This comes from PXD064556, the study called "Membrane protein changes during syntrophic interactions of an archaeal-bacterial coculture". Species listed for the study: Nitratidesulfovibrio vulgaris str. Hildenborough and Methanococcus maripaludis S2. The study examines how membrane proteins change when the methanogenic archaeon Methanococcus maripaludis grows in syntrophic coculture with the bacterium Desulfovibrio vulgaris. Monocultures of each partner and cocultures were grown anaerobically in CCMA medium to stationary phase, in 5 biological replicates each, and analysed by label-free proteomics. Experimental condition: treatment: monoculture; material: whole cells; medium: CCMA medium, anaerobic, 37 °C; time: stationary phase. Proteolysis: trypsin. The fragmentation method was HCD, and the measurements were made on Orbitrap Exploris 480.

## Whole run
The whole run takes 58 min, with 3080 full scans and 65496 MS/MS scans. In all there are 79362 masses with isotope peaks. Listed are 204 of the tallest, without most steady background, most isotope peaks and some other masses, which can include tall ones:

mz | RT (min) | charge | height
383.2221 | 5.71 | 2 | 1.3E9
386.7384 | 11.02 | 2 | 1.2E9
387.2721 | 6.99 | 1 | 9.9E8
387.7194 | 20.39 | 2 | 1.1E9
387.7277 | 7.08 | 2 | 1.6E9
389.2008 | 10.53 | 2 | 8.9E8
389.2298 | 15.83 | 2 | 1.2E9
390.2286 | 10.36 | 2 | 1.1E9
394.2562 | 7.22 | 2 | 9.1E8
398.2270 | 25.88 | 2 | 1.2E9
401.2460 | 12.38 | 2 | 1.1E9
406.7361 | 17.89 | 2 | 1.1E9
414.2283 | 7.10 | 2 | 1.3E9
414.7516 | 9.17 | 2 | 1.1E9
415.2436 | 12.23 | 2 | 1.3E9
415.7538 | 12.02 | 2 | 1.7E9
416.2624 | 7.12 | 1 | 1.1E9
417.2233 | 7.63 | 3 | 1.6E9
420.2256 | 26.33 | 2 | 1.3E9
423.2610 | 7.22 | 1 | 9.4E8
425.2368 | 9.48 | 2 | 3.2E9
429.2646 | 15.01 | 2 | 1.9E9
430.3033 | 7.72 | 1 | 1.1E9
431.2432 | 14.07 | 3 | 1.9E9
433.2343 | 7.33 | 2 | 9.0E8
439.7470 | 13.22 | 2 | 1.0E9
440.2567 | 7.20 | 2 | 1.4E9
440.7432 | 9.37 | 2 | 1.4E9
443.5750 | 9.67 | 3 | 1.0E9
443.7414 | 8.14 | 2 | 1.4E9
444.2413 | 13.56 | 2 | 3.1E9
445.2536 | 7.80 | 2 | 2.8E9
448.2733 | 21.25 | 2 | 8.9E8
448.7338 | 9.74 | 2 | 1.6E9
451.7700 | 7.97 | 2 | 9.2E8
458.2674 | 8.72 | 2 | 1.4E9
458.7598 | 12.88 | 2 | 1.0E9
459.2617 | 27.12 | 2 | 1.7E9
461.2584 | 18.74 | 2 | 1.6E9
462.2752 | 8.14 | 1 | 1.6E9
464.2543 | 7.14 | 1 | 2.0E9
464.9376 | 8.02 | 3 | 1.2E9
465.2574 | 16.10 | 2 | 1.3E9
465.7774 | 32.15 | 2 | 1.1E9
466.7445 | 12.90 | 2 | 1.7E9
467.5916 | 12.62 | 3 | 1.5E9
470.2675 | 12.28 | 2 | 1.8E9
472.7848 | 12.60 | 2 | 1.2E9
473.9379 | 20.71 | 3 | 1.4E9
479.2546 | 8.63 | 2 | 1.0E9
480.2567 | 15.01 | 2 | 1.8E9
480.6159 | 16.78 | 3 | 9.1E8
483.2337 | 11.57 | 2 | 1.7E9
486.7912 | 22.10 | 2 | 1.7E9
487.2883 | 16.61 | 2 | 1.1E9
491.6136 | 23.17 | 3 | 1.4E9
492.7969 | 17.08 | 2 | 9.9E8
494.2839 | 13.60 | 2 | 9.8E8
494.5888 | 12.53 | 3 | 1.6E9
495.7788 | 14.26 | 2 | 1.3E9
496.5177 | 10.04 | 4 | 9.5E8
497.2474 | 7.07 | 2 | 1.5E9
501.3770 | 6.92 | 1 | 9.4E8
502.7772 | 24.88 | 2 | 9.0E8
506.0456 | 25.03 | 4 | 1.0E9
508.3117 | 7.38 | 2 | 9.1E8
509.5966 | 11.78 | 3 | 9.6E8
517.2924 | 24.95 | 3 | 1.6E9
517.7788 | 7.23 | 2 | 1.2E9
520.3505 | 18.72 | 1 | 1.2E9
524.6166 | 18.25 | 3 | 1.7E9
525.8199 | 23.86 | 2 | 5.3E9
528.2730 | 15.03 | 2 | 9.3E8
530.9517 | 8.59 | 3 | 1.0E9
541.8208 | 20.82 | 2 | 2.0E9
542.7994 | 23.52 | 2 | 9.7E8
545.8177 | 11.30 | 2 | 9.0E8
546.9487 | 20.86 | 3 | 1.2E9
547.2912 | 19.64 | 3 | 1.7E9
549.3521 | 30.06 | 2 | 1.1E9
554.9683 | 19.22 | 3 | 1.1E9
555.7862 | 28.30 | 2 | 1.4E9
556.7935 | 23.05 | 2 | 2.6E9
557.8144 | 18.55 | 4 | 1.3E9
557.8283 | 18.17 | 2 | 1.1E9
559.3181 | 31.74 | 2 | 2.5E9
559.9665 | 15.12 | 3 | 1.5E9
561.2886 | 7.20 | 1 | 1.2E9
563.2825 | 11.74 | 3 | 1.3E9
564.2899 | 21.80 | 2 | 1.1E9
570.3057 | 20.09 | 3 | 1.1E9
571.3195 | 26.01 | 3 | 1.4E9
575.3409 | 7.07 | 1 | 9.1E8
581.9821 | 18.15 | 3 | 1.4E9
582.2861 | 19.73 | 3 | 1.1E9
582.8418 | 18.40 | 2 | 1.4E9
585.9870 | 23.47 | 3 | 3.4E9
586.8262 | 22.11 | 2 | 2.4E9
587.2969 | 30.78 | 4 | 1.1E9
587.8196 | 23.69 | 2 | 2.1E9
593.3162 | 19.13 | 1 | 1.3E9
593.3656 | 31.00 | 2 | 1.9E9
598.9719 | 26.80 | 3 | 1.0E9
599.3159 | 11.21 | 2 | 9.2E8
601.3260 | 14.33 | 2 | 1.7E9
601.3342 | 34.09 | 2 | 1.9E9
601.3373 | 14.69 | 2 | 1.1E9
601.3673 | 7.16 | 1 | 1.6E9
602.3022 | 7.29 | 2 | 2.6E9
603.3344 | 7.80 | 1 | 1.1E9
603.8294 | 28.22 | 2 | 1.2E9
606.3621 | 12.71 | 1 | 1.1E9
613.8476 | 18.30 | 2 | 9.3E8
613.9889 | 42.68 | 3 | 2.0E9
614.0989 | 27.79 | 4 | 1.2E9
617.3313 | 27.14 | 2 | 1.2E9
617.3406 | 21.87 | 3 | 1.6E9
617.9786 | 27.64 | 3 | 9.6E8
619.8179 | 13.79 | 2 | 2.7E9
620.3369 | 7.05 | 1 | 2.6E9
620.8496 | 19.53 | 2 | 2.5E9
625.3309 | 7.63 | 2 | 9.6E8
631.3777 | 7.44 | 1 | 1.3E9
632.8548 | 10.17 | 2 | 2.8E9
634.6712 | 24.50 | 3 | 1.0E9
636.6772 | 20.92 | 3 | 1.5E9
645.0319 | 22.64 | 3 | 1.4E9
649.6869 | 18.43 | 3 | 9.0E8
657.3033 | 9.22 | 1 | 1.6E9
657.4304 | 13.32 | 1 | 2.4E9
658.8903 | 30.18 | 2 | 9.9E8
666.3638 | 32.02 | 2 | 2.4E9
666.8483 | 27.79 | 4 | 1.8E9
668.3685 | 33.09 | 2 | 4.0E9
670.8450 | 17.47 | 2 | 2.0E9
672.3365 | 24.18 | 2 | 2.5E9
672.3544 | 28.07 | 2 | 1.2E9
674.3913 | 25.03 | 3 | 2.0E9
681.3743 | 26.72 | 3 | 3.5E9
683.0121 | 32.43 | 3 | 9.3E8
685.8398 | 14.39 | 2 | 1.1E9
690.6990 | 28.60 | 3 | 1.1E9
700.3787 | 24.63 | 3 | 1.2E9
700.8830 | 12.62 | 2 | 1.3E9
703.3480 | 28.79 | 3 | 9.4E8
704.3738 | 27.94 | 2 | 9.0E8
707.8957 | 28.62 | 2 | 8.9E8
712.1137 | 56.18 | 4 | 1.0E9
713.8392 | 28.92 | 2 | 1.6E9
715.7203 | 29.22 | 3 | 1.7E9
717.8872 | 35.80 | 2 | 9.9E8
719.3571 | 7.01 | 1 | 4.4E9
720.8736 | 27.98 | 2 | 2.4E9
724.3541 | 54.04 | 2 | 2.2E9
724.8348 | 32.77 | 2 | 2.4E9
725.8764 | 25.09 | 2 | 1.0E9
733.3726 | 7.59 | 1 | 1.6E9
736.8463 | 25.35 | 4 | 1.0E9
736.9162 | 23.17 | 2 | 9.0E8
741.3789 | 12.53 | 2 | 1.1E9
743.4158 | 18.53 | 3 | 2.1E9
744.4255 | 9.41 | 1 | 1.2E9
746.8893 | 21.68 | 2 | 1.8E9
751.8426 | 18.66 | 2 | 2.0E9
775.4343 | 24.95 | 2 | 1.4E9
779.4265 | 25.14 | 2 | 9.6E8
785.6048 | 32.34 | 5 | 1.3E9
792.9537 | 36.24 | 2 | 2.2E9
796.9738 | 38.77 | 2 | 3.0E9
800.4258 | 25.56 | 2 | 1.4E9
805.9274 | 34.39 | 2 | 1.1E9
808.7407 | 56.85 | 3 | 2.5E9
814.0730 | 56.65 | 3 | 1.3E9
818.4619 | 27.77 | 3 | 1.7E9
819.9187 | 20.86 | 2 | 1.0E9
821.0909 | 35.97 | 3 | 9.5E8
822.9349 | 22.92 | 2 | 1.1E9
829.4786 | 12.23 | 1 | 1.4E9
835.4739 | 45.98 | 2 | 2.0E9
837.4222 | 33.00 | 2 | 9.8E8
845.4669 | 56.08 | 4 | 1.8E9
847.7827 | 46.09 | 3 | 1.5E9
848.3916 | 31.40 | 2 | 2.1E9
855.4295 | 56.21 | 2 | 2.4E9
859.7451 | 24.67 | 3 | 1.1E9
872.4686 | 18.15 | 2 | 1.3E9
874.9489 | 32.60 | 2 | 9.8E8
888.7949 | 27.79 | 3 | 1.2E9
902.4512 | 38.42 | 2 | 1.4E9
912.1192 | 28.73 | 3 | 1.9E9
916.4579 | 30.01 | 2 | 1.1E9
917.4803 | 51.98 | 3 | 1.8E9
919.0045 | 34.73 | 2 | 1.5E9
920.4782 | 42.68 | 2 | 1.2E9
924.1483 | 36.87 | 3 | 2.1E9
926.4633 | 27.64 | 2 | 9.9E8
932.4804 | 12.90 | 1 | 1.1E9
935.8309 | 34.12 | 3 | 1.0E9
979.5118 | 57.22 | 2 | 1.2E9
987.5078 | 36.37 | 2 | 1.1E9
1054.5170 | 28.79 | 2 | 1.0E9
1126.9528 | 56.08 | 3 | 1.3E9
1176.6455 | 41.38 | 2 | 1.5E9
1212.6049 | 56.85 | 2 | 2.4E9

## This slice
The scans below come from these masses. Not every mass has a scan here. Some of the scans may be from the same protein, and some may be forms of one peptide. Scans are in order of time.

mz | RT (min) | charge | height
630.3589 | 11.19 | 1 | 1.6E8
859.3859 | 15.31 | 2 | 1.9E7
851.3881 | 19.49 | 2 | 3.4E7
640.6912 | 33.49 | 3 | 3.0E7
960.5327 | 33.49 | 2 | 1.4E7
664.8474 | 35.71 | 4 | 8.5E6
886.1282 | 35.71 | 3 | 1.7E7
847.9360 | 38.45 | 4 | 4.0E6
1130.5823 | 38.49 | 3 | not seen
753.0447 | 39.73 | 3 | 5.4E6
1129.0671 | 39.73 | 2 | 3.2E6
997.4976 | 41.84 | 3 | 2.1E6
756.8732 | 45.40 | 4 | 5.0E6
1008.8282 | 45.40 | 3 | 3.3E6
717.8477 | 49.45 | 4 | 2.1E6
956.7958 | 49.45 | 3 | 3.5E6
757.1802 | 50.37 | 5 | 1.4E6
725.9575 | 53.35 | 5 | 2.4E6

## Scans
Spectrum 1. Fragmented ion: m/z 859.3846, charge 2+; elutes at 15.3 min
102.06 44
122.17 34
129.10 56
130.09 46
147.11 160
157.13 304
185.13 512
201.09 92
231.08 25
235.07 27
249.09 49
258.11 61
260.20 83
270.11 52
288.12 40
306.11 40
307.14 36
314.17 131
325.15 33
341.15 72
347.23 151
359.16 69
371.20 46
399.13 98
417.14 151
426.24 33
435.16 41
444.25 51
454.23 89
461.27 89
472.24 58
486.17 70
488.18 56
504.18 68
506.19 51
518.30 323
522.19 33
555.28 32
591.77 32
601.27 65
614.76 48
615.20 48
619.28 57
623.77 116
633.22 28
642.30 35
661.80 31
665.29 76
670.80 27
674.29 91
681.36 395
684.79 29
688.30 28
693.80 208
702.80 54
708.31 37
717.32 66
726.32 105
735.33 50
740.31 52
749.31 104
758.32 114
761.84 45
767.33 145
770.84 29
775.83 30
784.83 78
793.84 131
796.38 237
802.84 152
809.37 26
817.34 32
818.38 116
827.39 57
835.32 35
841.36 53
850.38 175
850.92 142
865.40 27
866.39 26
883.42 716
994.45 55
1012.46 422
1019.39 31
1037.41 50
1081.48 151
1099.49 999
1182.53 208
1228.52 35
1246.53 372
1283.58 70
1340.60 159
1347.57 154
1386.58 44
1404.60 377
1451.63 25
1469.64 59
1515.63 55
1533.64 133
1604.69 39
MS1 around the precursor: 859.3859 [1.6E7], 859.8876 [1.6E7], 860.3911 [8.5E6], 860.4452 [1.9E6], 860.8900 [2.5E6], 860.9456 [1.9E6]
Peak identities: 102.06 Imm-E, 129.10 y1-H2O+, 130.09 y1-NH3+, 147.11 y1+, 157.13 a2+, 185.13 b2+, 201.09 internal AE, 231.08 internal TM[Oxidation]-H2O, 235.07 internal M[Oxidation]S, 249.09 internal TM[Oxidation], 258.11 internal AEG, 260.20 y2+, 306.11 internal GTM[Oxidation], 314.17 b3+, 347.23 y3+, 359.16 internal AEGT, 435.16 internal EGTM[Oxidation], 444.25 y4-NH3+, 454.23 b5-H2O+, 461.27 y4+, 472.24 b5+, 518.30 y5+, 555.28 b6-CH4SO+, 591.77 y11-CH4SO++, 601.27 b6-H2O+, 614.76 y11-H2O++, 619.28 b6+, 623.77 y11++, 665.29 y12-H2O++, 670.80 y13-CH4SO++, 674.29 y12++, 681.36 y6+, 688.30 b7-H2O+, 693.80 y13-H2O++, 702.80 y13++, 758.32 y14-H2O++, 767.33 y14++, 770.84 y15-CH4SO++, 793.84 y15-H2O++, 796.38 y7+, 802.84 y15++, 817.34 b8-H2O+, 827.39 p-CH4SO++, 850.38 p-H2O++, 865.40 y8-H2O+, 866.39 y8-NH3+, 883.42 y8+, 994.45 y9-H2O+, 1012.46 y9+, 1019.39 b10-H2O+, 1037.41 b10+, 1081.48 y10-H2O+, 1099.49 y10+, 1182.53 y11-CH4SO+, 1228.52 y11-H2O+, 1246.53 y11+, 1283.58 y12-CH4SO+, 1340.60 y13-CH4SO+, 1347.57 y12+, 1386.58 y13-H2O+, 1404.60 y13+, 1469.64 y14-CH4SO+, 1515.63 y14-H2O+, 1533.64 y14+, 1604.69 y15+
Call: IAEGTM[Oxidation]SESDYGNSIK
Match confidence: high

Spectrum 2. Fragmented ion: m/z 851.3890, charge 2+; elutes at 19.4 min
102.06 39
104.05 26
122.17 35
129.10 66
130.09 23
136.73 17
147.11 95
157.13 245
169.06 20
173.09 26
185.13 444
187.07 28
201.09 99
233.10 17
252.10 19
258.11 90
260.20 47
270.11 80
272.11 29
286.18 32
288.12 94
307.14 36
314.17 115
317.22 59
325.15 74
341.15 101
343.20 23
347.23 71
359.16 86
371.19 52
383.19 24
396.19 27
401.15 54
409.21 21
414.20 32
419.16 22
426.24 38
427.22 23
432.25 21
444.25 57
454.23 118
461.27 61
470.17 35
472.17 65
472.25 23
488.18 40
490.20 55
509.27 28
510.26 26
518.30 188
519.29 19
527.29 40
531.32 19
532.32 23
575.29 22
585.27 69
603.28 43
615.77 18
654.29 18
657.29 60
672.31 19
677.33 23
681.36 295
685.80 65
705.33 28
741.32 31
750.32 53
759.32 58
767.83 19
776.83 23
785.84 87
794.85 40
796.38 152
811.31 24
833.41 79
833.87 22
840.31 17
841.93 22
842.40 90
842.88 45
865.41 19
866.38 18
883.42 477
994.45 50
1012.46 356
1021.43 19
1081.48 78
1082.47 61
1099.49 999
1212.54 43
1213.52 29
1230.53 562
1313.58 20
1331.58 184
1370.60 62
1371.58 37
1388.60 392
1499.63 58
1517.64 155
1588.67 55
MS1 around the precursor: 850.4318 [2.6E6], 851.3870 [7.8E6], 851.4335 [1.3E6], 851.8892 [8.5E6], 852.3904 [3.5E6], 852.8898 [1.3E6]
Compared with scan 1, this peptide measures about 15.99 Da lighter. Recurring here: that scan's y3+, y4+, y5+, y6+, y7+, y8+, y9+ and y10+. Shifted by that mass, divided by the ion's charge: that scan's b6+ to 603.28, y11+ to 1230.53, y11++ to 615.77, y12+ to 1331.58, y13+ to 1388.60.
Peak identities: 102.06 Imm-E, 104.05 Imm-M, 129.10 y1-H2O+, 130.09 y1-NH3+, 147.11 y1+, 157.13 a2+, 169.06 internal EG-H2O, 173.09 internal AE-CO, 185.13 b2+, 187.07 internal EG, 201.09 internal AE, 233.10 internal TM, 258.11 internal AEG, 260.20 y2+, 270.11 internal EGT-H2O, 286.18 a3+, 288.12 internal EGT, 314.17 b3+, 343.20 a4+, 347.23 y3+, 359.16 internal AEGT, 371.19 b4+, 444.25 y4-NH3+, 454.23 b5-H2O+, 461.27 y4+, 518.30 y5+, 575.29 a6+, 585.27 b6-H2O+, 603.28 b6+, 615.77 y11++, 657.29 y12-H2O++, 672.31 b7-H2O+, 681.36 y6+, 685.80 y13-H2O++, 750.32 y14-H2O++, 759.32 y14++, 785.84 y15-H2O++, 794.85 y15++, 796.38 y7+, 865.41 y8-H2O+, 883.42 y8+, 994.45 y9-H2O+, 1012.46 y9+, 1081.48 y10-H2O+, 1082.47 y10-NH3+, 1099.49 y10+, 1230.53 y11+, 1313.58 y12-H2O+, 1331.58 y12+, 1370.60 y13-H2O+, 1371.58 y13-NH3+, 1388.60 y13+, 1499.63 y14-H2O+, 1517.64 y14+, 1588.67 y15+
Call: IAEGTMSESDYGNSIK
Match confidence: high

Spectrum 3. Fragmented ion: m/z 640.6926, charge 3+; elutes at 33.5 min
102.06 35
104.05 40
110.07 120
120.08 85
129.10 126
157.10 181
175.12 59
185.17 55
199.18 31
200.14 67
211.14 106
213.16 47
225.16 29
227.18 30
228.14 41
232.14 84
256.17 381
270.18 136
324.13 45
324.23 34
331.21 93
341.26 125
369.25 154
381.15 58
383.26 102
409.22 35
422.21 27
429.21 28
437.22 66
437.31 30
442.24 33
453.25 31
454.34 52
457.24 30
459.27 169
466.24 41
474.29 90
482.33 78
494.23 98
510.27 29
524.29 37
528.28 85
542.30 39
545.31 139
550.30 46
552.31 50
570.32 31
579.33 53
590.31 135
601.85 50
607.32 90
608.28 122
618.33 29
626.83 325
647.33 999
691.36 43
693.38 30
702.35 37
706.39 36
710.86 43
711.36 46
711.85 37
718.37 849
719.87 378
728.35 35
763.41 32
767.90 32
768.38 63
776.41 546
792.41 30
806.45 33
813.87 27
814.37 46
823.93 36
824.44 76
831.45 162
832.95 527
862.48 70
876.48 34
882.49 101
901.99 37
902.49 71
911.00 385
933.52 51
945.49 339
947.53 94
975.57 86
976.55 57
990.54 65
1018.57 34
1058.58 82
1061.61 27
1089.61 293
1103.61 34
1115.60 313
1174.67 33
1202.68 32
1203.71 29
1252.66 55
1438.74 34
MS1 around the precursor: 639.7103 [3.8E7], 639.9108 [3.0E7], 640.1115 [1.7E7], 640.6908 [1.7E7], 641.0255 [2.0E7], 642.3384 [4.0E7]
Peak identities: 102.06 Imm-E, 104.05 Imm-M, 110.07 Imm-H, 129.10 a2+, 157.10 b2+, 175.12 y1+, 185.17 internal VL-CO, 199.18 internal LL-CO, 200.14 internal IN-CO, 213.16 internal VL, 227.18 internal LL, 228.14 internal IN, 232.14 y2+, 256.17 b3+, 270.18 internal GVL, 324.13 internal GEH, 331.21 y3+, 341.26 a4+, 369.25 b4+, 381.15 internal GEHG, 383.26 internal GVLL, 422.21 internal HGIN, 437.22 internal LGEH, 442.24 y4-NH3+, 454.34 a5+, 459.27 y4+, 482.33 b5+, 545.31 b11++, 590.31 y5+, 601.85 b12++, 626.83 y12++, 647.33 y6+, 691.36 y13++, 710.86 y14-H2O++, 711.36 y14-NH3++, 718.37 y7+, 719.87 y14++, 776.41 y15++, 824.44 y16-NH3++, 831.45 y8+, 832.95 y16++, 862.48 b9+, 882.49 y17++, 901.99 y18-H2O++, 902.49 y18-NH3++, 911.00 y18++, 945.49 y9+, 975.57 b10+, 1058.58 y10+, 1061.61 a11+, 1089.61 b11+, 1115.60 y11+, 1202.68 b12+, 1252.66 y12+
Call: VGVLLGEHGINIAGMQVGR
Match confidence: high

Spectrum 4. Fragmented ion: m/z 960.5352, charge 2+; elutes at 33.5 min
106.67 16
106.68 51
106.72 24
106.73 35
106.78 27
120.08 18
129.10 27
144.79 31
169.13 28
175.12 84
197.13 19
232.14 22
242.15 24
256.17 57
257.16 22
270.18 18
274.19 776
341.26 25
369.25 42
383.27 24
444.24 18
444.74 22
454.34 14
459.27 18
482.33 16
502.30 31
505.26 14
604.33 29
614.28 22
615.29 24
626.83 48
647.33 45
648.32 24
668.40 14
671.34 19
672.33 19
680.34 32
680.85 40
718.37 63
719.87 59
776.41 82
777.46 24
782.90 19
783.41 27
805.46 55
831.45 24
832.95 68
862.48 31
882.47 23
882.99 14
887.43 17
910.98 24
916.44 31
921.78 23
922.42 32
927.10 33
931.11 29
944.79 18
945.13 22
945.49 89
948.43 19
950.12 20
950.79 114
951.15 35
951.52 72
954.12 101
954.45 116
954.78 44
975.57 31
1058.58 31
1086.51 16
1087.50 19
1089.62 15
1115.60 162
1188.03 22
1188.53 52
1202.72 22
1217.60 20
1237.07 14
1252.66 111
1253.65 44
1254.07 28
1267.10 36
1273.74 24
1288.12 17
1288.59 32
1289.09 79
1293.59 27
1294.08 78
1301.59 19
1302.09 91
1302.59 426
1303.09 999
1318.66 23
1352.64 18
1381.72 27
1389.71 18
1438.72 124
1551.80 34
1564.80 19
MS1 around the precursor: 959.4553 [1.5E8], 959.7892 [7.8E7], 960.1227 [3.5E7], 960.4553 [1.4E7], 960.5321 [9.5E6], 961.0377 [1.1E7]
Same neutral mass as scan 3, in a different charge state and at about the same time. The peaks in common include that scan's y11+, y12+, y12++, y14++, y15++, y16++, y17++ and y18++.
Peak identities: 129.10 a2+, 175.12 y1+, 232.14 y2+, 242.15 internal IAG, 256.17 b3+, 270.18 internal GVL, 341.26 a4+, 369.25 b4+, 383.27 internal GVLL, 454.34 a5+, 459.27 y4+, 482.33 b5+, 626.83 y12++, 647.33 y6+, 668.40 b7+, 718.37 y7+, 719.87 y14++, 776.41 y15++, 777.46 a8+, 805.46 b8+, 831.45 y8+, 832.95 y16++, 862.48 b9+, 882.47 y17++, 910.98 y18++, 945.49 y9+, 951.52 p-H2O++, 975.57 b10+, 1058.58 y10+, 1089.62 b11+, 1115.60 y11+, 1252.66 y12+, 1273.74 b13+, 1381.72 y13+, 1438.72 y14+, 1551.80 y15+
Call: VGVLLGEHGINIAGMQVGR
Match confidence: high

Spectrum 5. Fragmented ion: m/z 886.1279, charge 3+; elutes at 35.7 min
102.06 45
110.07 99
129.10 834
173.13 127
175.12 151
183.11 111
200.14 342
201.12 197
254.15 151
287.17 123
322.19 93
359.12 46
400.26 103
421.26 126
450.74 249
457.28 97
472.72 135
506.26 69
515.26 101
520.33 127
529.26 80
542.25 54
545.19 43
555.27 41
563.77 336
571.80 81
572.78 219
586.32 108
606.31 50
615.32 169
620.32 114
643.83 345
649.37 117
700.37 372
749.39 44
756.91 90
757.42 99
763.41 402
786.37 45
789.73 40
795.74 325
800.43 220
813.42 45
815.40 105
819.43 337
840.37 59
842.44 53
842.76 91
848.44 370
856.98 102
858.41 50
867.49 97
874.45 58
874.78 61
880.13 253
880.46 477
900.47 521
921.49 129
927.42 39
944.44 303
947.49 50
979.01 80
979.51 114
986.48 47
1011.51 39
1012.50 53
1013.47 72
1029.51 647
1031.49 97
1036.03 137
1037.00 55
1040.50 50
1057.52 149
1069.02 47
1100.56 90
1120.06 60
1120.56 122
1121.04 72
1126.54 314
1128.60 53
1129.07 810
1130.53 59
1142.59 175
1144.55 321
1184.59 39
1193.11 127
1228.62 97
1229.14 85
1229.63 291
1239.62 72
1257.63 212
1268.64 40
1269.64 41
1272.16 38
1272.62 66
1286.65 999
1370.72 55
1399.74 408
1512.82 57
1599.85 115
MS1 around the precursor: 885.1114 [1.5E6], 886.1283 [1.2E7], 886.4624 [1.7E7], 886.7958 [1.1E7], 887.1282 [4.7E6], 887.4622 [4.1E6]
Peak identities: 102.06 Imm-E, 110.07 Imm-H, 173.13 a2+, 175.12 y1+, 183.11 b2-H2O+, 200.14 internal AK, 201.12 b2+, 254.15 b3-H2O+, 287.17 internal SAK, 322.19 y2+, 359.12 internal END, 400.26 b4+, 421.26 y3+, 450.74 y7++, 457.28 b5+, 472.72 b9++, 506.26 y8-H2O++, 515.26 y8++, 520.33 y4+, 529.26 b10++, 563.77 b11-H2O++, 571.80 y9++, 572.78 b11++, 586.32 b6+, 606.31 y10-H2O++, 615.32 y10++, 620.32 b12-H2O++, 643.83 y11++, 649.37 y5+, 700.37 b7+, 749.39 b15-NH3++, 756.91 y13++, 757.42 y13++ iso1, 763.41 y6+, 795.74 y21+++, 800.43 y14++, 815.40 b8+, 819.43 y22+++, 848.44 y23+++, 856.98 y15++, 880.13 p-H2O+++, 880.46 p-NH3+++, 900.47 y7+, 921.49 y16++, 927.42 b9-NH3+, 944.44 b9+, 947.49 b18++, 979.01 y17++, 979.51 y17++ iso1, 1011.51 y8-H2O+, 1012.50 y8-NH3+, 1029.51 y8+, 1036.03 y18++, 1040.50 b10-NH3+, 1057.52 b10+, 1069.02 b20++, 1100.56 y19++, 1120.06 y20-H2O++, 1120.56 y20-NH3++, 1126.54 b11-H2O+, 1129.07 y20++, 1142.59 y9+, 1144.55 b11+, 1184.59 y21-NH3++, 1193.11 y21++, 1228.62 y22++, 1229.63 y10+, 1239.62 b12-H2O+, 1257.63 b12+, 1268.64 y11-H2O+, 1269.64 y11-NH3+, 1272.16 y23++, 1286.65 y11+, 1370.72 b13+, 1399.74 y12+, 1512.82 y13+, 1599.85 y14+
Call: ISAKGENDEISIIGSIEHNEVVFR
Match confidence: high

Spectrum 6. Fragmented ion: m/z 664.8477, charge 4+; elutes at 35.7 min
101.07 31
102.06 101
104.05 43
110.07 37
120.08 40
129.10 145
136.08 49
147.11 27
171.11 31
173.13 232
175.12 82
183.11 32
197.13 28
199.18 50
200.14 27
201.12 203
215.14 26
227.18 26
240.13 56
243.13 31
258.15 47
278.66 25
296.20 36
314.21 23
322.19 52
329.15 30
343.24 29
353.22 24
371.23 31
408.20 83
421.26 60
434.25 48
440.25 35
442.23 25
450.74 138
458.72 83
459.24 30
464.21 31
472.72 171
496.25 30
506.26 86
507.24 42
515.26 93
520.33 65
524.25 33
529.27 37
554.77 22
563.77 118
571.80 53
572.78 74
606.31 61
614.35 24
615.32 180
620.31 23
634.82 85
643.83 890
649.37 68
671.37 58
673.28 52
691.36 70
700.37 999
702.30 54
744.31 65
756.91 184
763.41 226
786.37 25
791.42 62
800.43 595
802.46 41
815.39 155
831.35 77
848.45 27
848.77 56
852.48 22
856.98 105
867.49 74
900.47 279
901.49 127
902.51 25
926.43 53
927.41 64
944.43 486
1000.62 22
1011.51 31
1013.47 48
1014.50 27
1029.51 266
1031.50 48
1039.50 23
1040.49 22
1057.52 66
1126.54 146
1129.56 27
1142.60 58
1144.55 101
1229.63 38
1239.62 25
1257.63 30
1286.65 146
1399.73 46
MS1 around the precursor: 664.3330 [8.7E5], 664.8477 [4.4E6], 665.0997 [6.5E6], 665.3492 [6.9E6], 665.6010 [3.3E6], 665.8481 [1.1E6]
The same neutral mass as scan 5, at another charge and at about the same time. Recurring here: that scan's y10+, y10++, y11+, y11++, y12+, y13++, y14++ and y15++.
Peak identities: 102.06 Imm-E, 110.07 Imm-H, 120.08 Imm-F, 171.11 internal IG, 173.13 a2+, 175.12 y1+, 183.11 b2-H2O+, 199.18 internal II-CO, 200.14 internal AK, 201.12 b2+, 215.14 internal EI-CO, 227.18 internal II, 240.13 internal IGS-H2O, 243.13 internal EI, 258.15 internal IGS, 296.20 internal ISI-H2O, 314.21 internal ISI, 322.19 y2+, 371.23 internal SIIG, 408.20 b8++, 421.26 y3+, 440.25 b5-NH3+, 442.23 y7-NH3++, 450.74 y7++, 464.21 b9-NH3++, 472.72 b9++, 506.26 y8-H2O++, 515.26 y8++, 520.33 y4+, 529.27 b10++, 563.77 b11-H2O++, 571.80 y9++, 572.78 b11++, 606.31 y10-H2O++, 615.32 y10++, 620.31 b12-H2O++, 634.82 y11-H2O++, 643.83 y11++, 649.37 y5+, 691.36 y12-H2O++, 700.37 b7+, 756.91 y13++, 763.41 y6+, 791.42 y14-H2O++, 800.43 y14++, 815.39 b8+, 848.45 y15-NH3++, 856.98 y15++, 900.47 y7+, 926.43 b9-H2O+, 927.41 b9-NH3+, 944.43 b9+, 1011.51 y8-H2O+, 1029.51 y8+, 1039.50 b10-H2O+, 1040.49 b10-NH3+, 1057.52 b10+, 1126.54 b11-H2O+, 1142.60 y9+, 1144.55 b11+, 1229.63 y10+, 1239.62 b12-H2O+, 1257.63 b12+, 1286.65 y11+, 1399.73 y12+
Call: ISAKGENDEISIIGSIEHNEVVFR
Match confidence: high

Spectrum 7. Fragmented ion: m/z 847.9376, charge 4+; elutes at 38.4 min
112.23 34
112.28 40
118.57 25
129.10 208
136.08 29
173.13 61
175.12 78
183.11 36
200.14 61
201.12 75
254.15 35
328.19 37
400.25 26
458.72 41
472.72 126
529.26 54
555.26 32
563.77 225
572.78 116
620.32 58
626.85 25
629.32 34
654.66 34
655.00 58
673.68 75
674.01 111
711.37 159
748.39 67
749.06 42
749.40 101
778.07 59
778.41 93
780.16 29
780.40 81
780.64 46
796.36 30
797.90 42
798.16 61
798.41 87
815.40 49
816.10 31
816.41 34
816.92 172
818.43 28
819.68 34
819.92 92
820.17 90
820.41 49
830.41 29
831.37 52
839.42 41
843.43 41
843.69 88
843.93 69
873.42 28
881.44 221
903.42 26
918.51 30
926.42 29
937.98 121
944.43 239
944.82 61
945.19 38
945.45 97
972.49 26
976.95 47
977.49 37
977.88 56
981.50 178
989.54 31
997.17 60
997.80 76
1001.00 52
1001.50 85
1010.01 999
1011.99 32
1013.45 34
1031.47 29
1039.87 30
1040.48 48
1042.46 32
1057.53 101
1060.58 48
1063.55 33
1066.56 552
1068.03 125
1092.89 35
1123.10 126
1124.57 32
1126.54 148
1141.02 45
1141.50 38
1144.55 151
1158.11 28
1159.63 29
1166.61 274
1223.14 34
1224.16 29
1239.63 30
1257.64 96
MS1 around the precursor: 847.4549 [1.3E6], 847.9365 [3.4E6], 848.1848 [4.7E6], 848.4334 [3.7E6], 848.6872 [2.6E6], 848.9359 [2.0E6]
Compared with scan 5, the neutral mass is about 732.36 Da heavier. The peaks in common include scan 5's b9+, b9++, b10+, b10++, b11+, b11++, b12+ and y1+. Moved by the same mass, divided by the ion's charge: scan 5's y7++ to 816.92 (y13++ here), y8++ to 881.44 (y14++ here), y9++ to 937.98 (y15++ here), y10++ to 981.50 (y16++ here), y11++ to 1010.01 (y17++ here).
Peak identities: 136.08 Imm-Y, 173.13 a2+, 175.12 y1+, 183.11 b2-H2O+, 200.14 internal AK, 201.12 b2+, 254.15 b3-H2O+, 328.19 internal EVV, 400.25 b4+, 472.72 b9++, 529.26 b10++, 563.77 b11-H2O++, 572.78 b11++, 620.32 b12-H2O++, 626.85 y10++, 629.32 b12++, 654.66 y16+++, 655.00 y16+++ iso1, 673.68 y17+++, 674.01 y17+++ iso1, 711.37 y18+++, 748.39 y12++, 749.06 y19+++, 749.40 y19+++ iso1, 778.07 y20+++, 778.41 y20+++ iso1, 797.90 y28++++, 798.16 y28++++ iso1, 798.41 y28++++ iso2, 815.40 b8+, 816.92 y13++, 843.43 p-H2O++++, 843.69 p-NH3++++, 843.93 p-NH3++++ iso1, 881.44 y14++, 926.42 b9-H2O+, 937.98 y15++, 944.43 b9+, 972.49 y16-H2O++, 981.50 y16++, 997.17 y26+++, 1001.00 y17-H2O++, 1001.50 y17-NH3++, 1010.01 y17++, 1039.87 y27+++, 1057.53 b10+, 1063.55 y28+++, 1066.56 y18++, 1123.10 y19++, 1126.54 b11-H2O+, 1144.55 b11+, 1158.11 y20-NH3++, 1166.61 y20++, 1239.63 b12-H2O+, 1257.64 b12+
Call: ISAKGENDEISIIGSIEHNEVVFREINGYR
Match confidence: high

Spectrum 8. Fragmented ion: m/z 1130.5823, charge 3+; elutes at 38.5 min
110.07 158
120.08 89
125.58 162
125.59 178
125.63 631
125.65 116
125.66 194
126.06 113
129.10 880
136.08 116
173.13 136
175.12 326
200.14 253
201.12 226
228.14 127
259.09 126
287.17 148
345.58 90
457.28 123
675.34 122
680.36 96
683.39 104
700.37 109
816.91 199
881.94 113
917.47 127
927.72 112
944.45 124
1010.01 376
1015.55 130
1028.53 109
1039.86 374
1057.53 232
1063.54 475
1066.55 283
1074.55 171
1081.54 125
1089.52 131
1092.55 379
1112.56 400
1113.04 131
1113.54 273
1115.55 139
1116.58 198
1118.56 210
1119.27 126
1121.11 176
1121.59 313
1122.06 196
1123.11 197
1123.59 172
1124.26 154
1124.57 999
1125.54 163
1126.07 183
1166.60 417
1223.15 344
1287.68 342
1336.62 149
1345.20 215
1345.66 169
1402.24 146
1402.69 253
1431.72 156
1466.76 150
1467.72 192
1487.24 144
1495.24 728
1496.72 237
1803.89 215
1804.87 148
Peak identities: 110.07 Imm-H, 120.08 Imm-F, 136.08 Imm-Y, 173.13 a2+, 175.12 y1+, 201.12 b2+, 287.17 internal SAK, 457.28 b5+, 700.37 b7+, 816.91 y13++, 944.45 b9+, 1010.01 y17++, 1039.86 y27+++, 1057.53 b10+, 1063.54 y28+++, 1066.55 y18++, 1092.55 y29+++, 1118.56 b21++, 1124.26 p-H2O+++, 1124.57 p-NH3+++, 1166.60 y20++, 1223.15 y21++, 1287.68 y22++, 1345.20 y23++, 1431.72 b26-H2O++, 1495.24 y26++
Call: ISAKGENDEISIIGSIEHNEVVFREINGYR via the M+1 peak
Match confidence: fairly high

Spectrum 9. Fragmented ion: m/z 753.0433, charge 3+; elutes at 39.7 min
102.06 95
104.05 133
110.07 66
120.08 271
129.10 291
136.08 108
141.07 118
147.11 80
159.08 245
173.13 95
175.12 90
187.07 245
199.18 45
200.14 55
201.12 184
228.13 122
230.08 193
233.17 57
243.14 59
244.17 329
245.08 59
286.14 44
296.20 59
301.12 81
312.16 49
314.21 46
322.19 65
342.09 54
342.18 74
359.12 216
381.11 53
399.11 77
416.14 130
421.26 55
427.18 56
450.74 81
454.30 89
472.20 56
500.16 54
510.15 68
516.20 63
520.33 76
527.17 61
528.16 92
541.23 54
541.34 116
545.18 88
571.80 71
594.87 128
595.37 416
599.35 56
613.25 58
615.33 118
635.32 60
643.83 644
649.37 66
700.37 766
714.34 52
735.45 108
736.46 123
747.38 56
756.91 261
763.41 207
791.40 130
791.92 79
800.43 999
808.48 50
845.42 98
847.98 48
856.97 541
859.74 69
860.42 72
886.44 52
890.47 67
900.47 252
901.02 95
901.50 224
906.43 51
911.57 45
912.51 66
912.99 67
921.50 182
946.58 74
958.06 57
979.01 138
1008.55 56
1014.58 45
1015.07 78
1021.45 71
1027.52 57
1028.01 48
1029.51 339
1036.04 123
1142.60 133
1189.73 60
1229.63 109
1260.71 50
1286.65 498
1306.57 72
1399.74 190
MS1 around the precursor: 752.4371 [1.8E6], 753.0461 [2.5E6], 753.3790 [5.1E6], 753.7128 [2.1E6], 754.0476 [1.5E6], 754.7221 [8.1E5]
Compared with scan 6, the neutral mass is about 399.25 Da lighter. The peaks in common include that scan's y9++, y10+, y11+, y11++, y12+, y13++, y14++ and y15++. Shifted by that mass: that scan's b7+ to 301.12 (b3+ here), b8+ to 416.14 (b4+ here), b9+ to 545.18 (b5+ here).
Peak identities: 102.06 Imm-E, 110.07 Imm-H, 120.08 Imm-F, 159.08 a2+, 173.13 internal IS-CO, 175.12 y1+, 187.07 b2+, 201.12 internal IS, 230.08 internal ND, 243.14 internal EI, 245.08 internal DE, 296.20 internal ISI-H2O, 301.12 b3+, 314.21 internal ISI, 322.19 y2+, 359.12 internal END, 399.11 b4-NH3+, 416.14 b4+, 421.26 y3+, 450.74 y7++, 472.20 internal NDEI, 520.33 y4+, 527.17 b5-H2O+, 528.16 b5-NH3+, 545.18 b5+, 571.80 y9++, 635.32 y11-NH3++, 643.83 y11++, 649.37 y5+, 700.37 y12++, 756.91 y13++, 763.41 y6+, 791.92 y14-NH3++, 800.43 y14++, 847.98 y15-H2O++, 856.97 y15++, 900.47 y7+, 912.99 y16-NH3++, 921.50 y16++, 979.01 y17++, 1027.52 y18-NH3++, 1029.51 y8+, 1036.04 y18++, 1142.60 y9+, 1229.63 y10+, 1286.65 y11+, 1399.74 y12+
Call: GENDEISIIGSIEHNEVVFR
Match confidence: high

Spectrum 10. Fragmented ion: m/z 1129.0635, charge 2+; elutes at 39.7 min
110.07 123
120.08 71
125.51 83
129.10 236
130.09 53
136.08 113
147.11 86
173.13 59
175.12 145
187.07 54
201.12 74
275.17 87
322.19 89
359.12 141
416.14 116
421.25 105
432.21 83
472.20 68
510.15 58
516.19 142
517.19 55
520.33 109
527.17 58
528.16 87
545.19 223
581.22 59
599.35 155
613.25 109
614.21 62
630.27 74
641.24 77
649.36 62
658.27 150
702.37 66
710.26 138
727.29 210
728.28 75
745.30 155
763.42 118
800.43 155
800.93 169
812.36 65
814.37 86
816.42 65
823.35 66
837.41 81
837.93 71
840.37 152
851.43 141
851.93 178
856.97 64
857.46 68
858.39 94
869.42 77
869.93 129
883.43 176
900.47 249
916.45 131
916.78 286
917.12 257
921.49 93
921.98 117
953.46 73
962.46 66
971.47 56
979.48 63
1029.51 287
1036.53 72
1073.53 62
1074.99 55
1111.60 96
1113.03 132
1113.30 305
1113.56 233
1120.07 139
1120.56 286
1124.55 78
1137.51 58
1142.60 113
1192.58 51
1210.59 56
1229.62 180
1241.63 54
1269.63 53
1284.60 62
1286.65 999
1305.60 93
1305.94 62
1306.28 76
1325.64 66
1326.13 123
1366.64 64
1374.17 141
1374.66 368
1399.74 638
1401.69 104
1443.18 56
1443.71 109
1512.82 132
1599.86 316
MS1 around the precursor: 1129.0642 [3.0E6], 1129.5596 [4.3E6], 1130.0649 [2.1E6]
Same neutral mass as scan 9, in a different charge state and at about the same time. The peaks in common include scan 9's y8+, y9+, y10+, y11+, y12+, y14++, y15++ and y16++.
Peak identities: 110.07 Imm-H, 120.08 Imm-F, 173.13 internal IS-CO, 175.12 y1+, 187.07 b2+, 201.12 internal IS, 322.19 y2+, 359.12 internal END, 416.14 b4+, 421.25 y3+, 472.20 internal NDEI, 517.19 a5+, 520.33 y4+, 527.17 b5-H2O+, 528.16 b5-NH3+, 545.19 b5+, 630.27 a6+, 641.24 b6-NH3+, 649.36 y5+, 658.27 b6+, 727.29 b7-H2O+, 728.28 b7-NH3+, 745.30 b7+, 763.42 y6+, 800.43 y14++, 800.93 y14++ iso1, 840.37 b8-H2O+, 856.97 y15++, 858.39 b8+, 883.43 y7-NH3+, 900.47 y7+, 921.49 y16++, 921.98 y16++ iso1, 953.46 b9-H2O+, 971.47 b9+, 1029.51 y8+, 1120.07 p-H2O++, 1120.56 p-NH3++, 1142.60 y9+, 1210.59 b12-H2O+, 1229.62 y10+, 1269.63 y11-NH3+, 1286.65 y11+, 1399.74 y12+, 1512.82 y13+, 1599.86 y14+
Call: GENDEISIIGSIEHNEVVFR
Match confidence: high

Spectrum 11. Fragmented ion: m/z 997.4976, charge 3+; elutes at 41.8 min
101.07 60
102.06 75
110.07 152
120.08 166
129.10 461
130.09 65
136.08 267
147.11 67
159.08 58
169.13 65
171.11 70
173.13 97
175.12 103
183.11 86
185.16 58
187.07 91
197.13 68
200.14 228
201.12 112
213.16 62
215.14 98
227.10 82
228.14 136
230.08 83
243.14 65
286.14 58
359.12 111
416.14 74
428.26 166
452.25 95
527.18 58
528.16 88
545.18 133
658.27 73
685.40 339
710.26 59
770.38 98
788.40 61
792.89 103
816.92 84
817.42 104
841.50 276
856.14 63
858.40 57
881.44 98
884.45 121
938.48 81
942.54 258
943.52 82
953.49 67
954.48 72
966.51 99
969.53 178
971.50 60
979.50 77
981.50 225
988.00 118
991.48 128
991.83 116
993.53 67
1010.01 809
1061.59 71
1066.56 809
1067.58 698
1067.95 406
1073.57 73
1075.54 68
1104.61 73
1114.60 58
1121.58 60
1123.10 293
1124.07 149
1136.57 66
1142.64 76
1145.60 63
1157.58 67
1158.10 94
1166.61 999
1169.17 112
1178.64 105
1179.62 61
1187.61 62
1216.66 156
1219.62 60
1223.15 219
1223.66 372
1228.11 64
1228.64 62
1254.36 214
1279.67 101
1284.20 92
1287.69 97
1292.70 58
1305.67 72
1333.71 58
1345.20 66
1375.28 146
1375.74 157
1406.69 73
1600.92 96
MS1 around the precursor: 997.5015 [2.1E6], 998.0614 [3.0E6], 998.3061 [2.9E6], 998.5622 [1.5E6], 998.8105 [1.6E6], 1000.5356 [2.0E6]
Peak identities: 102.06 Imm-E, 110.07 Imm-H, 120.08 Imm-F, 136.08 Imm-Y, 159.08 a2+, 175.12 y1+, 187.07 b2+, 359.12 internal END, 416.14 b4+, 527.18 b5-H2O+, 528.16 b5-NH3+, 545.18 b5+, 658.27 b6+, 816.92 y13++, 817.42 y13++ iso1, 881.44 y14++, 981.50 y16++, 991.48 p-NH3+++, 1010.01 y17++, 1066.56 y18++, 1158.10 y20-NH3++, 1166.61 y20++, 1223.15 y21++, 1223.66 y21++ iso1
Call: GENDEISIIGSIEHNEVVFREINGYR via the M+1 peak
Match confidence: fairly high

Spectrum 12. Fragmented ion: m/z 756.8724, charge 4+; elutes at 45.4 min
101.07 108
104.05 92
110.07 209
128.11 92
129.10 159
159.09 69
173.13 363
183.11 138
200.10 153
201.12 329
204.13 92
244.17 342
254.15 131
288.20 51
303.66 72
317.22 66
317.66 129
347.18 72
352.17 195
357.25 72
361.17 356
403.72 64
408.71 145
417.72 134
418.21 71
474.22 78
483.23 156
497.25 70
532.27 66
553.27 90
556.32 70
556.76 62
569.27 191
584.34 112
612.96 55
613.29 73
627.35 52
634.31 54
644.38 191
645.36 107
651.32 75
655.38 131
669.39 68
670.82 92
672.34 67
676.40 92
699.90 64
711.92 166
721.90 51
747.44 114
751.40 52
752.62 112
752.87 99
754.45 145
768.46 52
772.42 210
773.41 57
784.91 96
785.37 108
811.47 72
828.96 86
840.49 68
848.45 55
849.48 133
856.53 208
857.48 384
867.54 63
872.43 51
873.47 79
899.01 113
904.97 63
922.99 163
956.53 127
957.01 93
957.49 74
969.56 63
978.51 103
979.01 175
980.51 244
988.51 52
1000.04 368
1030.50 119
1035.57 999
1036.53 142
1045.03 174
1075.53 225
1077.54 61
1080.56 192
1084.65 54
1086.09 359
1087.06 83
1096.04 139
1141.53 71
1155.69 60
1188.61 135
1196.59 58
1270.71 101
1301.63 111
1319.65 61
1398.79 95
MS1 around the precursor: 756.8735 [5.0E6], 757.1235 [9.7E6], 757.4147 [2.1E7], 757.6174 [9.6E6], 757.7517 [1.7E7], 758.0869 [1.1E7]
Peak identities: 104.05 Imm-M, 110.07 Imm-H, 288.20 y2+, 317.66 b6++, 352.17 b7-H2O++, 361.17 b7++, 408.71 b8-H2O++, 417.72 b8++, 483.23 b9++, 497.25 b5+, 532.27 y4+, 556.76 b10++, 569.27 b15+++, 612.96 b16+++, 627.35 y5-H2O+, 634.31 b6+, 645.36 y5+, 651.32 y11-H2O++, 670.82 b12++, 752.62 p-NH3++++, 752.87 p-NH3++++ iso1, 873.47 y7+, 988.51 y8+, 1030.50 y17++, 1075.53 y9+, 1096.04 y18++, 1188.61 y10+, 1301.63 y11-H2O+, 1319.65 y11+
Call: REPGGHSIMFLDIDHMISDEVLDEIR
Match confidence: high
Likely interfering peptide: VTASDVEAVKDADIVITWLPK, 3+, precursor 757.42. Ions: 201.12 b2+, 244.17 y2+, 357.25 y3+, 474.22 b5+, 644.38 y5+, 856.53 y7+, 1084.65 y9+, 1270.71 y11+, 1398.79 y12+

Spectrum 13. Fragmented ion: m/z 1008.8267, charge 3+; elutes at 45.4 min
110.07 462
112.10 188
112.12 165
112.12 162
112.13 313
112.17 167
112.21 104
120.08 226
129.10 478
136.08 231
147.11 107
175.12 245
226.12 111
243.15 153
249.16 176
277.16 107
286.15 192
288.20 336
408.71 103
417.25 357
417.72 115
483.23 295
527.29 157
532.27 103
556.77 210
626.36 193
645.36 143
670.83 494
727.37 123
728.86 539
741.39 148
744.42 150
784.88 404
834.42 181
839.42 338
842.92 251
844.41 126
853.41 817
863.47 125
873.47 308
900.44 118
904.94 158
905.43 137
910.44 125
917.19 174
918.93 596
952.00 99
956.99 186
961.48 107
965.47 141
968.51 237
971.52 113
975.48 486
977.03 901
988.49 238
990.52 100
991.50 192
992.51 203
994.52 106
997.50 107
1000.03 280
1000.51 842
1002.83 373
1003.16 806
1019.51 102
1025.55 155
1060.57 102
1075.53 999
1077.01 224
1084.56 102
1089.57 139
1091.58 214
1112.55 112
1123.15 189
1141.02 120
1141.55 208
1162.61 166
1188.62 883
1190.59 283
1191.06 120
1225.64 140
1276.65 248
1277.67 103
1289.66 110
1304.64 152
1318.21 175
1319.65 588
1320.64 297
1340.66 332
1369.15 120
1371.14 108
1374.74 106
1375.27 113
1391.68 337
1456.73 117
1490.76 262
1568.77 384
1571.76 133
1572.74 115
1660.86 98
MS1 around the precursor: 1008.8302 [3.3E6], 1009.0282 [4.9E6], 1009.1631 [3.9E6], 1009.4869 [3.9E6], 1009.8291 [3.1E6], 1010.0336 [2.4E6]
The same neutral mass as scan 12, at another charge and at about the same time. The peaks in common include scan 12's y2+, y4+, y5+, y7+, y8+, y9+, y10+ and y11+.
Peak identities: 110.07 Imm-H, 120.08 Imm-F, 175.12 y1+, 286.15 b2+, 288.20 y2+, 408.71 b8-H2O++, 417.25 y3+, 417.72 b8++, 483.23 b9++, 532.27 y4+, 556.77 b10++, 645.36 y5+, 670.83 b12++, 727.37 b13++, 728.86 y12++, 744.42 y6+, 784.88 b14++, 834.42 b8+, 842.92 y14++, 844.41 b15-H2O++, 853.41 b15++, 873.47 y7+, 900.44 y15++, 918.93 b16++, 965.47 b9+, 975.48 b17++, 988.49 y8+, 1002.83 p-H2O+++, 1003.16 p-NH3+++, 1075.53 y9+, 1112.55 b10+, 1141.02 b20++, 1188.62 y10+, 1319.65 y11+, 1340.66 b12+, 1369.15 b24++, 1456.73 y12+, 1568.77 b14+, 1571.76 y13+
Call: REPGGHSIMFLDIDHMISDEVLDEIR
Match confidence: high
Likely interfering peptide: NKNGLVDNAVEELM[Oxidation]SVLR, 2+, precursor 1009.02. Ions: 243.15 b2+, 527.29 b5+, 626.36 b6+, 741.39 b7+, 863.47 y7+, 992.51 y8+, 1091.58 y9+, 1391.68 y12+, 1490.76 y13+, 1660.86 y15+

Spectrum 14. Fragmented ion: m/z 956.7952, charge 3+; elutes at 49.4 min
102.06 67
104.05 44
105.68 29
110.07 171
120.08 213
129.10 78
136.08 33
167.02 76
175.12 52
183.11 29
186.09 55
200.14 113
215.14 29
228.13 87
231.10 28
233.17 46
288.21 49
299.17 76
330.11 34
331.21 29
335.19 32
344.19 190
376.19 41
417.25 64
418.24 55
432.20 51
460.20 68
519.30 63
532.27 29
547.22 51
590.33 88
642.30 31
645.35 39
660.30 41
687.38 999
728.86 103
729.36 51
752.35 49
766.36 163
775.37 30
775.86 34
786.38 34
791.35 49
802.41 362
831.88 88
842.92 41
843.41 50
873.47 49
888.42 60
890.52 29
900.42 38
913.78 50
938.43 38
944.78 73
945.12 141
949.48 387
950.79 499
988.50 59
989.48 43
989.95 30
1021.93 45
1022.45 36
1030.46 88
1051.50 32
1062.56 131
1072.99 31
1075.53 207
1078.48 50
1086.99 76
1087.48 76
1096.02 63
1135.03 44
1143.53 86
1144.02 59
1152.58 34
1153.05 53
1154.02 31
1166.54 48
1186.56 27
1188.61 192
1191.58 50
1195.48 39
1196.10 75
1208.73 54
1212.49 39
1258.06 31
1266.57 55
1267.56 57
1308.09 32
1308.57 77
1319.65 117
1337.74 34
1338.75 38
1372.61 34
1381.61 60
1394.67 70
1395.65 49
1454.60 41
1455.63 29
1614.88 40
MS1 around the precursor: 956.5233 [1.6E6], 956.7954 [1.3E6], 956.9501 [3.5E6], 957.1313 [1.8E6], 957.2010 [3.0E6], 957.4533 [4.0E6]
Relative to scan 13, this peptide measures about 156.09 Da lighter. Recurring here: that scan's y7+, y8+, y9+, y10+, y11+, y12++, y14++ and y15++. Shifted by that mass, divided by the ion's charge: scan 13's b15++ to 775.37 (b14++ here).
Peak identities: 102.06 a1+, 104.05 Imm-M, 110.07 Imm-H, 120.08 Imm-F, 175.12 y1+, 288.21 y2+, 376.19 internal FLD, 417.25 y3+, 460.20 b5-H2O+, 532.27 y4+, 547.22 b6-H2O+, 645.35 y5+, 660.30 b7-H2O+, 728.86 y12++, 766.36 b14-H2O++, 775.37 b14++, 786.38 y13++, 791.35 b8-H2O+, 831.88 b15-H2O++, 842.92 y14++, 843.41 y14++ iso1, 873.47 y7+, 888.42 b16-H2O++, 900.42 y15++, 913.78 y24+++, 938.43 b9-H2O+, 950.79 p-H2O+++, 988.50 y8+, 1051.50 b10-H2O+, 1075.53 y9+, 1096.02 y18++, 1152.58 y19++, 1166.54 b11-H2O+, 1188.61 y10+, 1196.10 y20++, 1319.65 y11+, 1394.67 b13-H2O+
Call: EPGGHSIMFLDIDHMISDEVLDEIR
Match confidence: high

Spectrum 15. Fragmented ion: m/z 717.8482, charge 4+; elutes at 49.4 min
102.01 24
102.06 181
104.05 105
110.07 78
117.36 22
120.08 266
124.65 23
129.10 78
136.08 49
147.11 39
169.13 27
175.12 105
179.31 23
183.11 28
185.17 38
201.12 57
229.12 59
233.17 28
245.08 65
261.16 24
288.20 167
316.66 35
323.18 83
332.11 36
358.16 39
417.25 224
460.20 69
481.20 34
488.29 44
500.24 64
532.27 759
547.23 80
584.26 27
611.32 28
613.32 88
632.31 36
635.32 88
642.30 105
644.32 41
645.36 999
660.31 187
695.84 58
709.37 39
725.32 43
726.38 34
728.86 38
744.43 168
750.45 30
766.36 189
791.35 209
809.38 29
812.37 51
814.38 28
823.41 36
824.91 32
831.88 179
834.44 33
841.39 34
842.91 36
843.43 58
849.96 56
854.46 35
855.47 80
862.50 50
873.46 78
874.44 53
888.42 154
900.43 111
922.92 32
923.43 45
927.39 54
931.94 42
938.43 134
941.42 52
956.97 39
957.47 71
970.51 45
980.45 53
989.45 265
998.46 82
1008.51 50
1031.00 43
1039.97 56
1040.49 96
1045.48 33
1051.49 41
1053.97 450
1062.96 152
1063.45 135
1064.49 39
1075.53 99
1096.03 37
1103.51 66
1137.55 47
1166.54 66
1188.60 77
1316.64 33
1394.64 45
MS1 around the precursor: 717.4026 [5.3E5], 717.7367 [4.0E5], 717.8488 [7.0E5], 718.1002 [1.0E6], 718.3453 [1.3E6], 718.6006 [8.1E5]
Same neutral mass as scan 14, at another charge and at about the same time. The peaks in common include scan 14's y5+, y7+, y9+, y10+, y12++, y14++, y15++ and y18++.
Peak identities: 102.06 a1+, 104.05 Imm-M, 110.07 Imm-H, 120.08 Imm-F, 175.12 y1+, 183.11 internal SI-H2O, 201.12 internal SI, 229.12 internal LD, 245.08 internal DE, 288.20 y2+, 323.18 y5++, 332.11 internal SDE, 358.16 internal LDE, 417.25 y3+, 460.20 b5-H2O+, 481.20 internal DIDH, 532.27 y4+, 547.23 b6-H2O+, 645.36 y5+, 660.31 b7-H2O+, 728.86 y12++, 744.43 y6+, 766.36 b14-H2O++, 791.35 b8-H2O+, 831.88 b15-H2O++, 842.91 y14++, 855.47 y7-H2O+, 873.46 y7+, 888.42 b16-H2O++, 900.43 y15++, 931.94 b17-H2O++, 938.43 b9-H2O+, 956.97 y16++, 957.47 y16++ iso1, 989.45 b18-H2O++, 998.46 b18++, 1051.49 b10-H2O+, 1053.97 b19-H2O++, 1062.96 b19++, 1075.53 y9+, 1096.03 y18++, 1103.51 b20-H2O++, 1166.54 b11-H2O+, 1188.60 y10+, 1394.64 b13-H2O+
Call: EPGGHSIMFLDIDHMISDEVLDEIR
Match confidence: high

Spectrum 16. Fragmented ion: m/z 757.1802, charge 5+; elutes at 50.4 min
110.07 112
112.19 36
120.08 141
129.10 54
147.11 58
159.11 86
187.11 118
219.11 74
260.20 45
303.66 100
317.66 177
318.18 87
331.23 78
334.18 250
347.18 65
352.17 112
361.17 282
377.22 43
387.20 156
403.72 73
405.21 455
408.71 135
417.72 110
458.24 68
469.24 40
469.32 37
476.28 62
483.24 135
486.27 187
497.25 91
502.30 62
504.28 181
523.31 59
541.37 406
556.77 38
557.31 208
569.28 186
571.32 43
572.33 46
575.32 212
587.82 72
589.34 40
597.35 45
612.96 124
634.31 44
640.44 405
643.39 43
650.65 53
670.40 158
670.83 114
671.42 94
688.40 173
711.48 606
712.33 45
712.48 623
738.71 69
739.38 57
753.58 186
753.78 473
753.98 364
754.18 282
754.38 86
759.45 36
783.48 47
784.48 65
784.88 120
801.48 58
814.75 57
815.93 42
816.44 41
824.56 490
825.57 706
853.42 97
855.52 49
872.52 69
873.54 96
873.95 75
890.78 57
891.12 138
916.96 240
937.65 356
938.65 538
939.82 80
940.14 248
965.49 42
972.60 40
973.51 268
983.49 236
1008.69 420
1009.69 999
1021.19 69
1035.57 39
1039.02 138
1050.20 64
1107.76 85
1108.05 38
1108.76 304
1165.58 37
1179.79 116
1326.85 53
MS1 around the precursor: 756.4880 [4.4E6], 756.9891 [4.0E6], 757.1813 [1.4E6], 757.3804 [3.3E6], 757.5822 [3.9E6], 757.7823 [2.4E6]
Relative to scan 12, the neutral mass is about 757.40 Da heavier. The peaks in common include that scan's b6++, b7++, b8++, b9++, b10++, b12++, b15+++ and b16+++.
Peak identities: 110.07 Imm-H, 120.08 Imm-F, 317.66 b6++, 352.17 b7-H2O++, 361.17 b7++, 408.71 b8-H2O++, 417.72 b8++, 458.24 y7-NH3++, 483.24 b9++, 497.25 b5+, 523.31 y8++, 556.77 b10++, 569.28 b15+++, 587.82 y9++, 612.96 b16+++, 634.31 b6+, 650.65 b17+++, 670.83 b12++, 738.71 y18+++, 753.58 p-H2O^5, 753.78 p-NH3^5, 753.98 p-NH3^5 iso1, 754.18 p-NH3^5 iso2, 754.38 p-NH3^5 iso3, 784.88 b14++, 814.75 y20+++, 815.93 y13++, 853.42 b15++, 890.78 y22+++, 891.12 y22+++ iso1, 916.96 y15++, 973.51 y16++, 983.49 y24+++, 1021.19 y25+++, 1039.02 y17++, 1050.20 y26+++
Call: REPGGHSIMFLDIDHMISDEVLDEIRKMENVR
Match confidence: fairly high

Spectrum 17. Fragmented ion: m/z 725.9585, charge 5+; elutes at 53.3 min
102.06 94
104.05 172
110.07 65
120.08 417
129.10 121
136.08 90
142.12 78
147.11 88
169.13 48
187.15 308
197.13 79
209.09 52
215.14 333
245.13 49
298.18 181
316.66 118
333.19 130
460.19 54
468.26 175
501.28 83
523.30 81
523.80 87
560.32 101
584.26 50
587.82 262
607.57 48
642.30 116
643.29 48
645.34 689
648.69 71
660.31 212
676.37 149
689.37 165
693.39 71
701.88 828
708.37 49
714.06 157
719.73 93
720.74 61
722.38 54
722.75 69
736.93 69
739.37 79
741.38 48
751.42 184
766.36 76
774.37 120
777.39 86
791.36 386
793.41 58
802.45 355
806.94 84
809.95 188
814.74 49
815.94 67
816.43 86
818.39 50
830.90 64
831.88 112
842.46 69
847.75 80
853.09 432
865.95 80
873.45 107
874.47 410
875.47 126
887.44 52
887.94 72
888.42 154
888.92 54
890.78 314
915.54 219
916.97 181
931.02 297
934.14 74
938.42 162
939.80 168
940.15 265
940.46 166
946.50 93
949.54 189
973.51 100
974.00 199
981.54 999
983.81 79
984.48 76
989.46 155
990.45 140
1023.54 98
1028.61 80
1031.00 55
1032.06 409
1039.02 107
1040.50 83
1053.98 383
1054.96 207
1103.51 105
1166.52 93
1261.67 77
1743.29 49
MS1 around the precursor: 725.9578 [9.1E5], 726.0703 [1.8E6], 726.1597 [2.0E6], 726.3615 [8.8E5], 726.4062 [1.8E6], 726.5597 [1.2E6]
Compared with scan 16, the neutral mass is about 156.11 Da lighter. Shared peaks include scan 16's y8++, y9++, y13++, y15++, y16++, y17++, y20+++ and y22+++.
Peak identities: 102.06 a1+, 104.05 Imm-M, 110.07 Imm-H, 120.08 Imm-F, 209.09 b2-H2O+, 245.13 internal IM, 460.19 b5-H2O+, 468.26 y11+++, 501.28 y12+++, 523.30 y8++, 523.80 y8++ iso1, 587.82 y9++, 645.34 y10++, 660.31 b7-H2O+, 701.88 y11++, 751.42 y12++, 766.36 b14-H2O++, 791.36 b8-H2O+, 814.74 y20+++, 815.94 y13++, 816.43 y13++ iso1, 831.88 b15-H2O++, 853.09 y21+++, 873.45 y14++, 888.42 b16-H2O++, 890.78 y22+++, 916.97 y15++, 938.42 b9-H2O+, 939.80 y23+++, 973.51 y16++, 989.46 b18-H2O++, 1039.02 y17++, 1053.98 b19-H2O++, 1103.51 b20-H2O++
Call: EPGGHSIMFLDIDHMISDEVLDEIRKMENVR
Match confidence: fairly high
Likely interfering peptide: LTTLEM[Oxidation]SLDKLILENLWK, 3+, precursor 726.07. Ions: 147.11 y1+, 215.14 b2+, 333.19 y2+, 560.32 y4+, 689.37 y5+, 802.45 y6+, 1261.67 b11+

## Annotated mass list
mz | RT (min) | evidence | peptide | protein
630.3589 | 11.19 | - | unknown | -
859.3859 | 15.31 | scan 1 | IAEGTM[Oxidation]SESDYGNSIK | serA
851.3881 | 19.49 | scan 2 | IAEGTMSESDYGNSIK | serA
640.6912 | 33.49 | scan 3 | VGVLLGEHGINIAGMQVGR | serA
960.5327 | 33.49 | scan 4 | VGVLLGEHGINIAGMQVGR | serA
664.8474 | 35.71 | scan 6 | ISAKGENDEISIIGSIEHNEVVFR | serA
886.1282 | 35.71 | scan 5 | ISAKGENDEISIIGSIEHNEVVFR | serA
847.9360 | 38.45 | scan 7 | ISAKGENDEISIIGSIEHNEVVFREINGYR | serA
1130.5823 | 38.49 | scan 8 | ISAKGENDEISIIGSIEHNEVVFREINGYR via the M+1 peak | serA
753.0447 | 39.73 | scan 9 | GENDEISIIGSIEHNEVVFR | serA
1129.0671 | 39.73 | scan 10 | GENDEISIIGSIEHNEVVFR | serA
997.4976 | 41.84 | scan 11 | GENDEISIIGSIEHNEVVFREINGYR via the M+1 peak | serA
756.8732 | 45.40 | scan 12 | REPGGHSIMFLDIDHMISDEVLDEIR | serA
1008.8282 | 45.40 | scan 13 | REPGGHSIMFLDIDHMISDEVLDEIR | serA
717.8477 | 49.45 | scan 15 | EPGGHSIMFLDIDHMISDEVLDEIR | serA
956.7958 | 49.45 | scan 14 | EPGGHSIMFLDIDHMISDEVLDEIR | serA
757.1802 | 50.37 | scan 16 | REPGGHSIMFLDIDHMISDEVLDEIRKMENVR | serA
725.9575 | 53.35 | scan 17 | EPGGHSIMFLDIDHMISDEVLDEIRKMENVR | serA

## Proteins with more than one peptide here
- Scans 1, 2, 3, 4, 5, 6, 7, 8, 9, 10, 11, 12, 13, 14, 15, 16 and 17: 10 peptides of D-3-phosphoglycerate dehydrogenase (serA, Q6LWW6). These scans cover residues 397-442 and 466-516 of its 523 residues.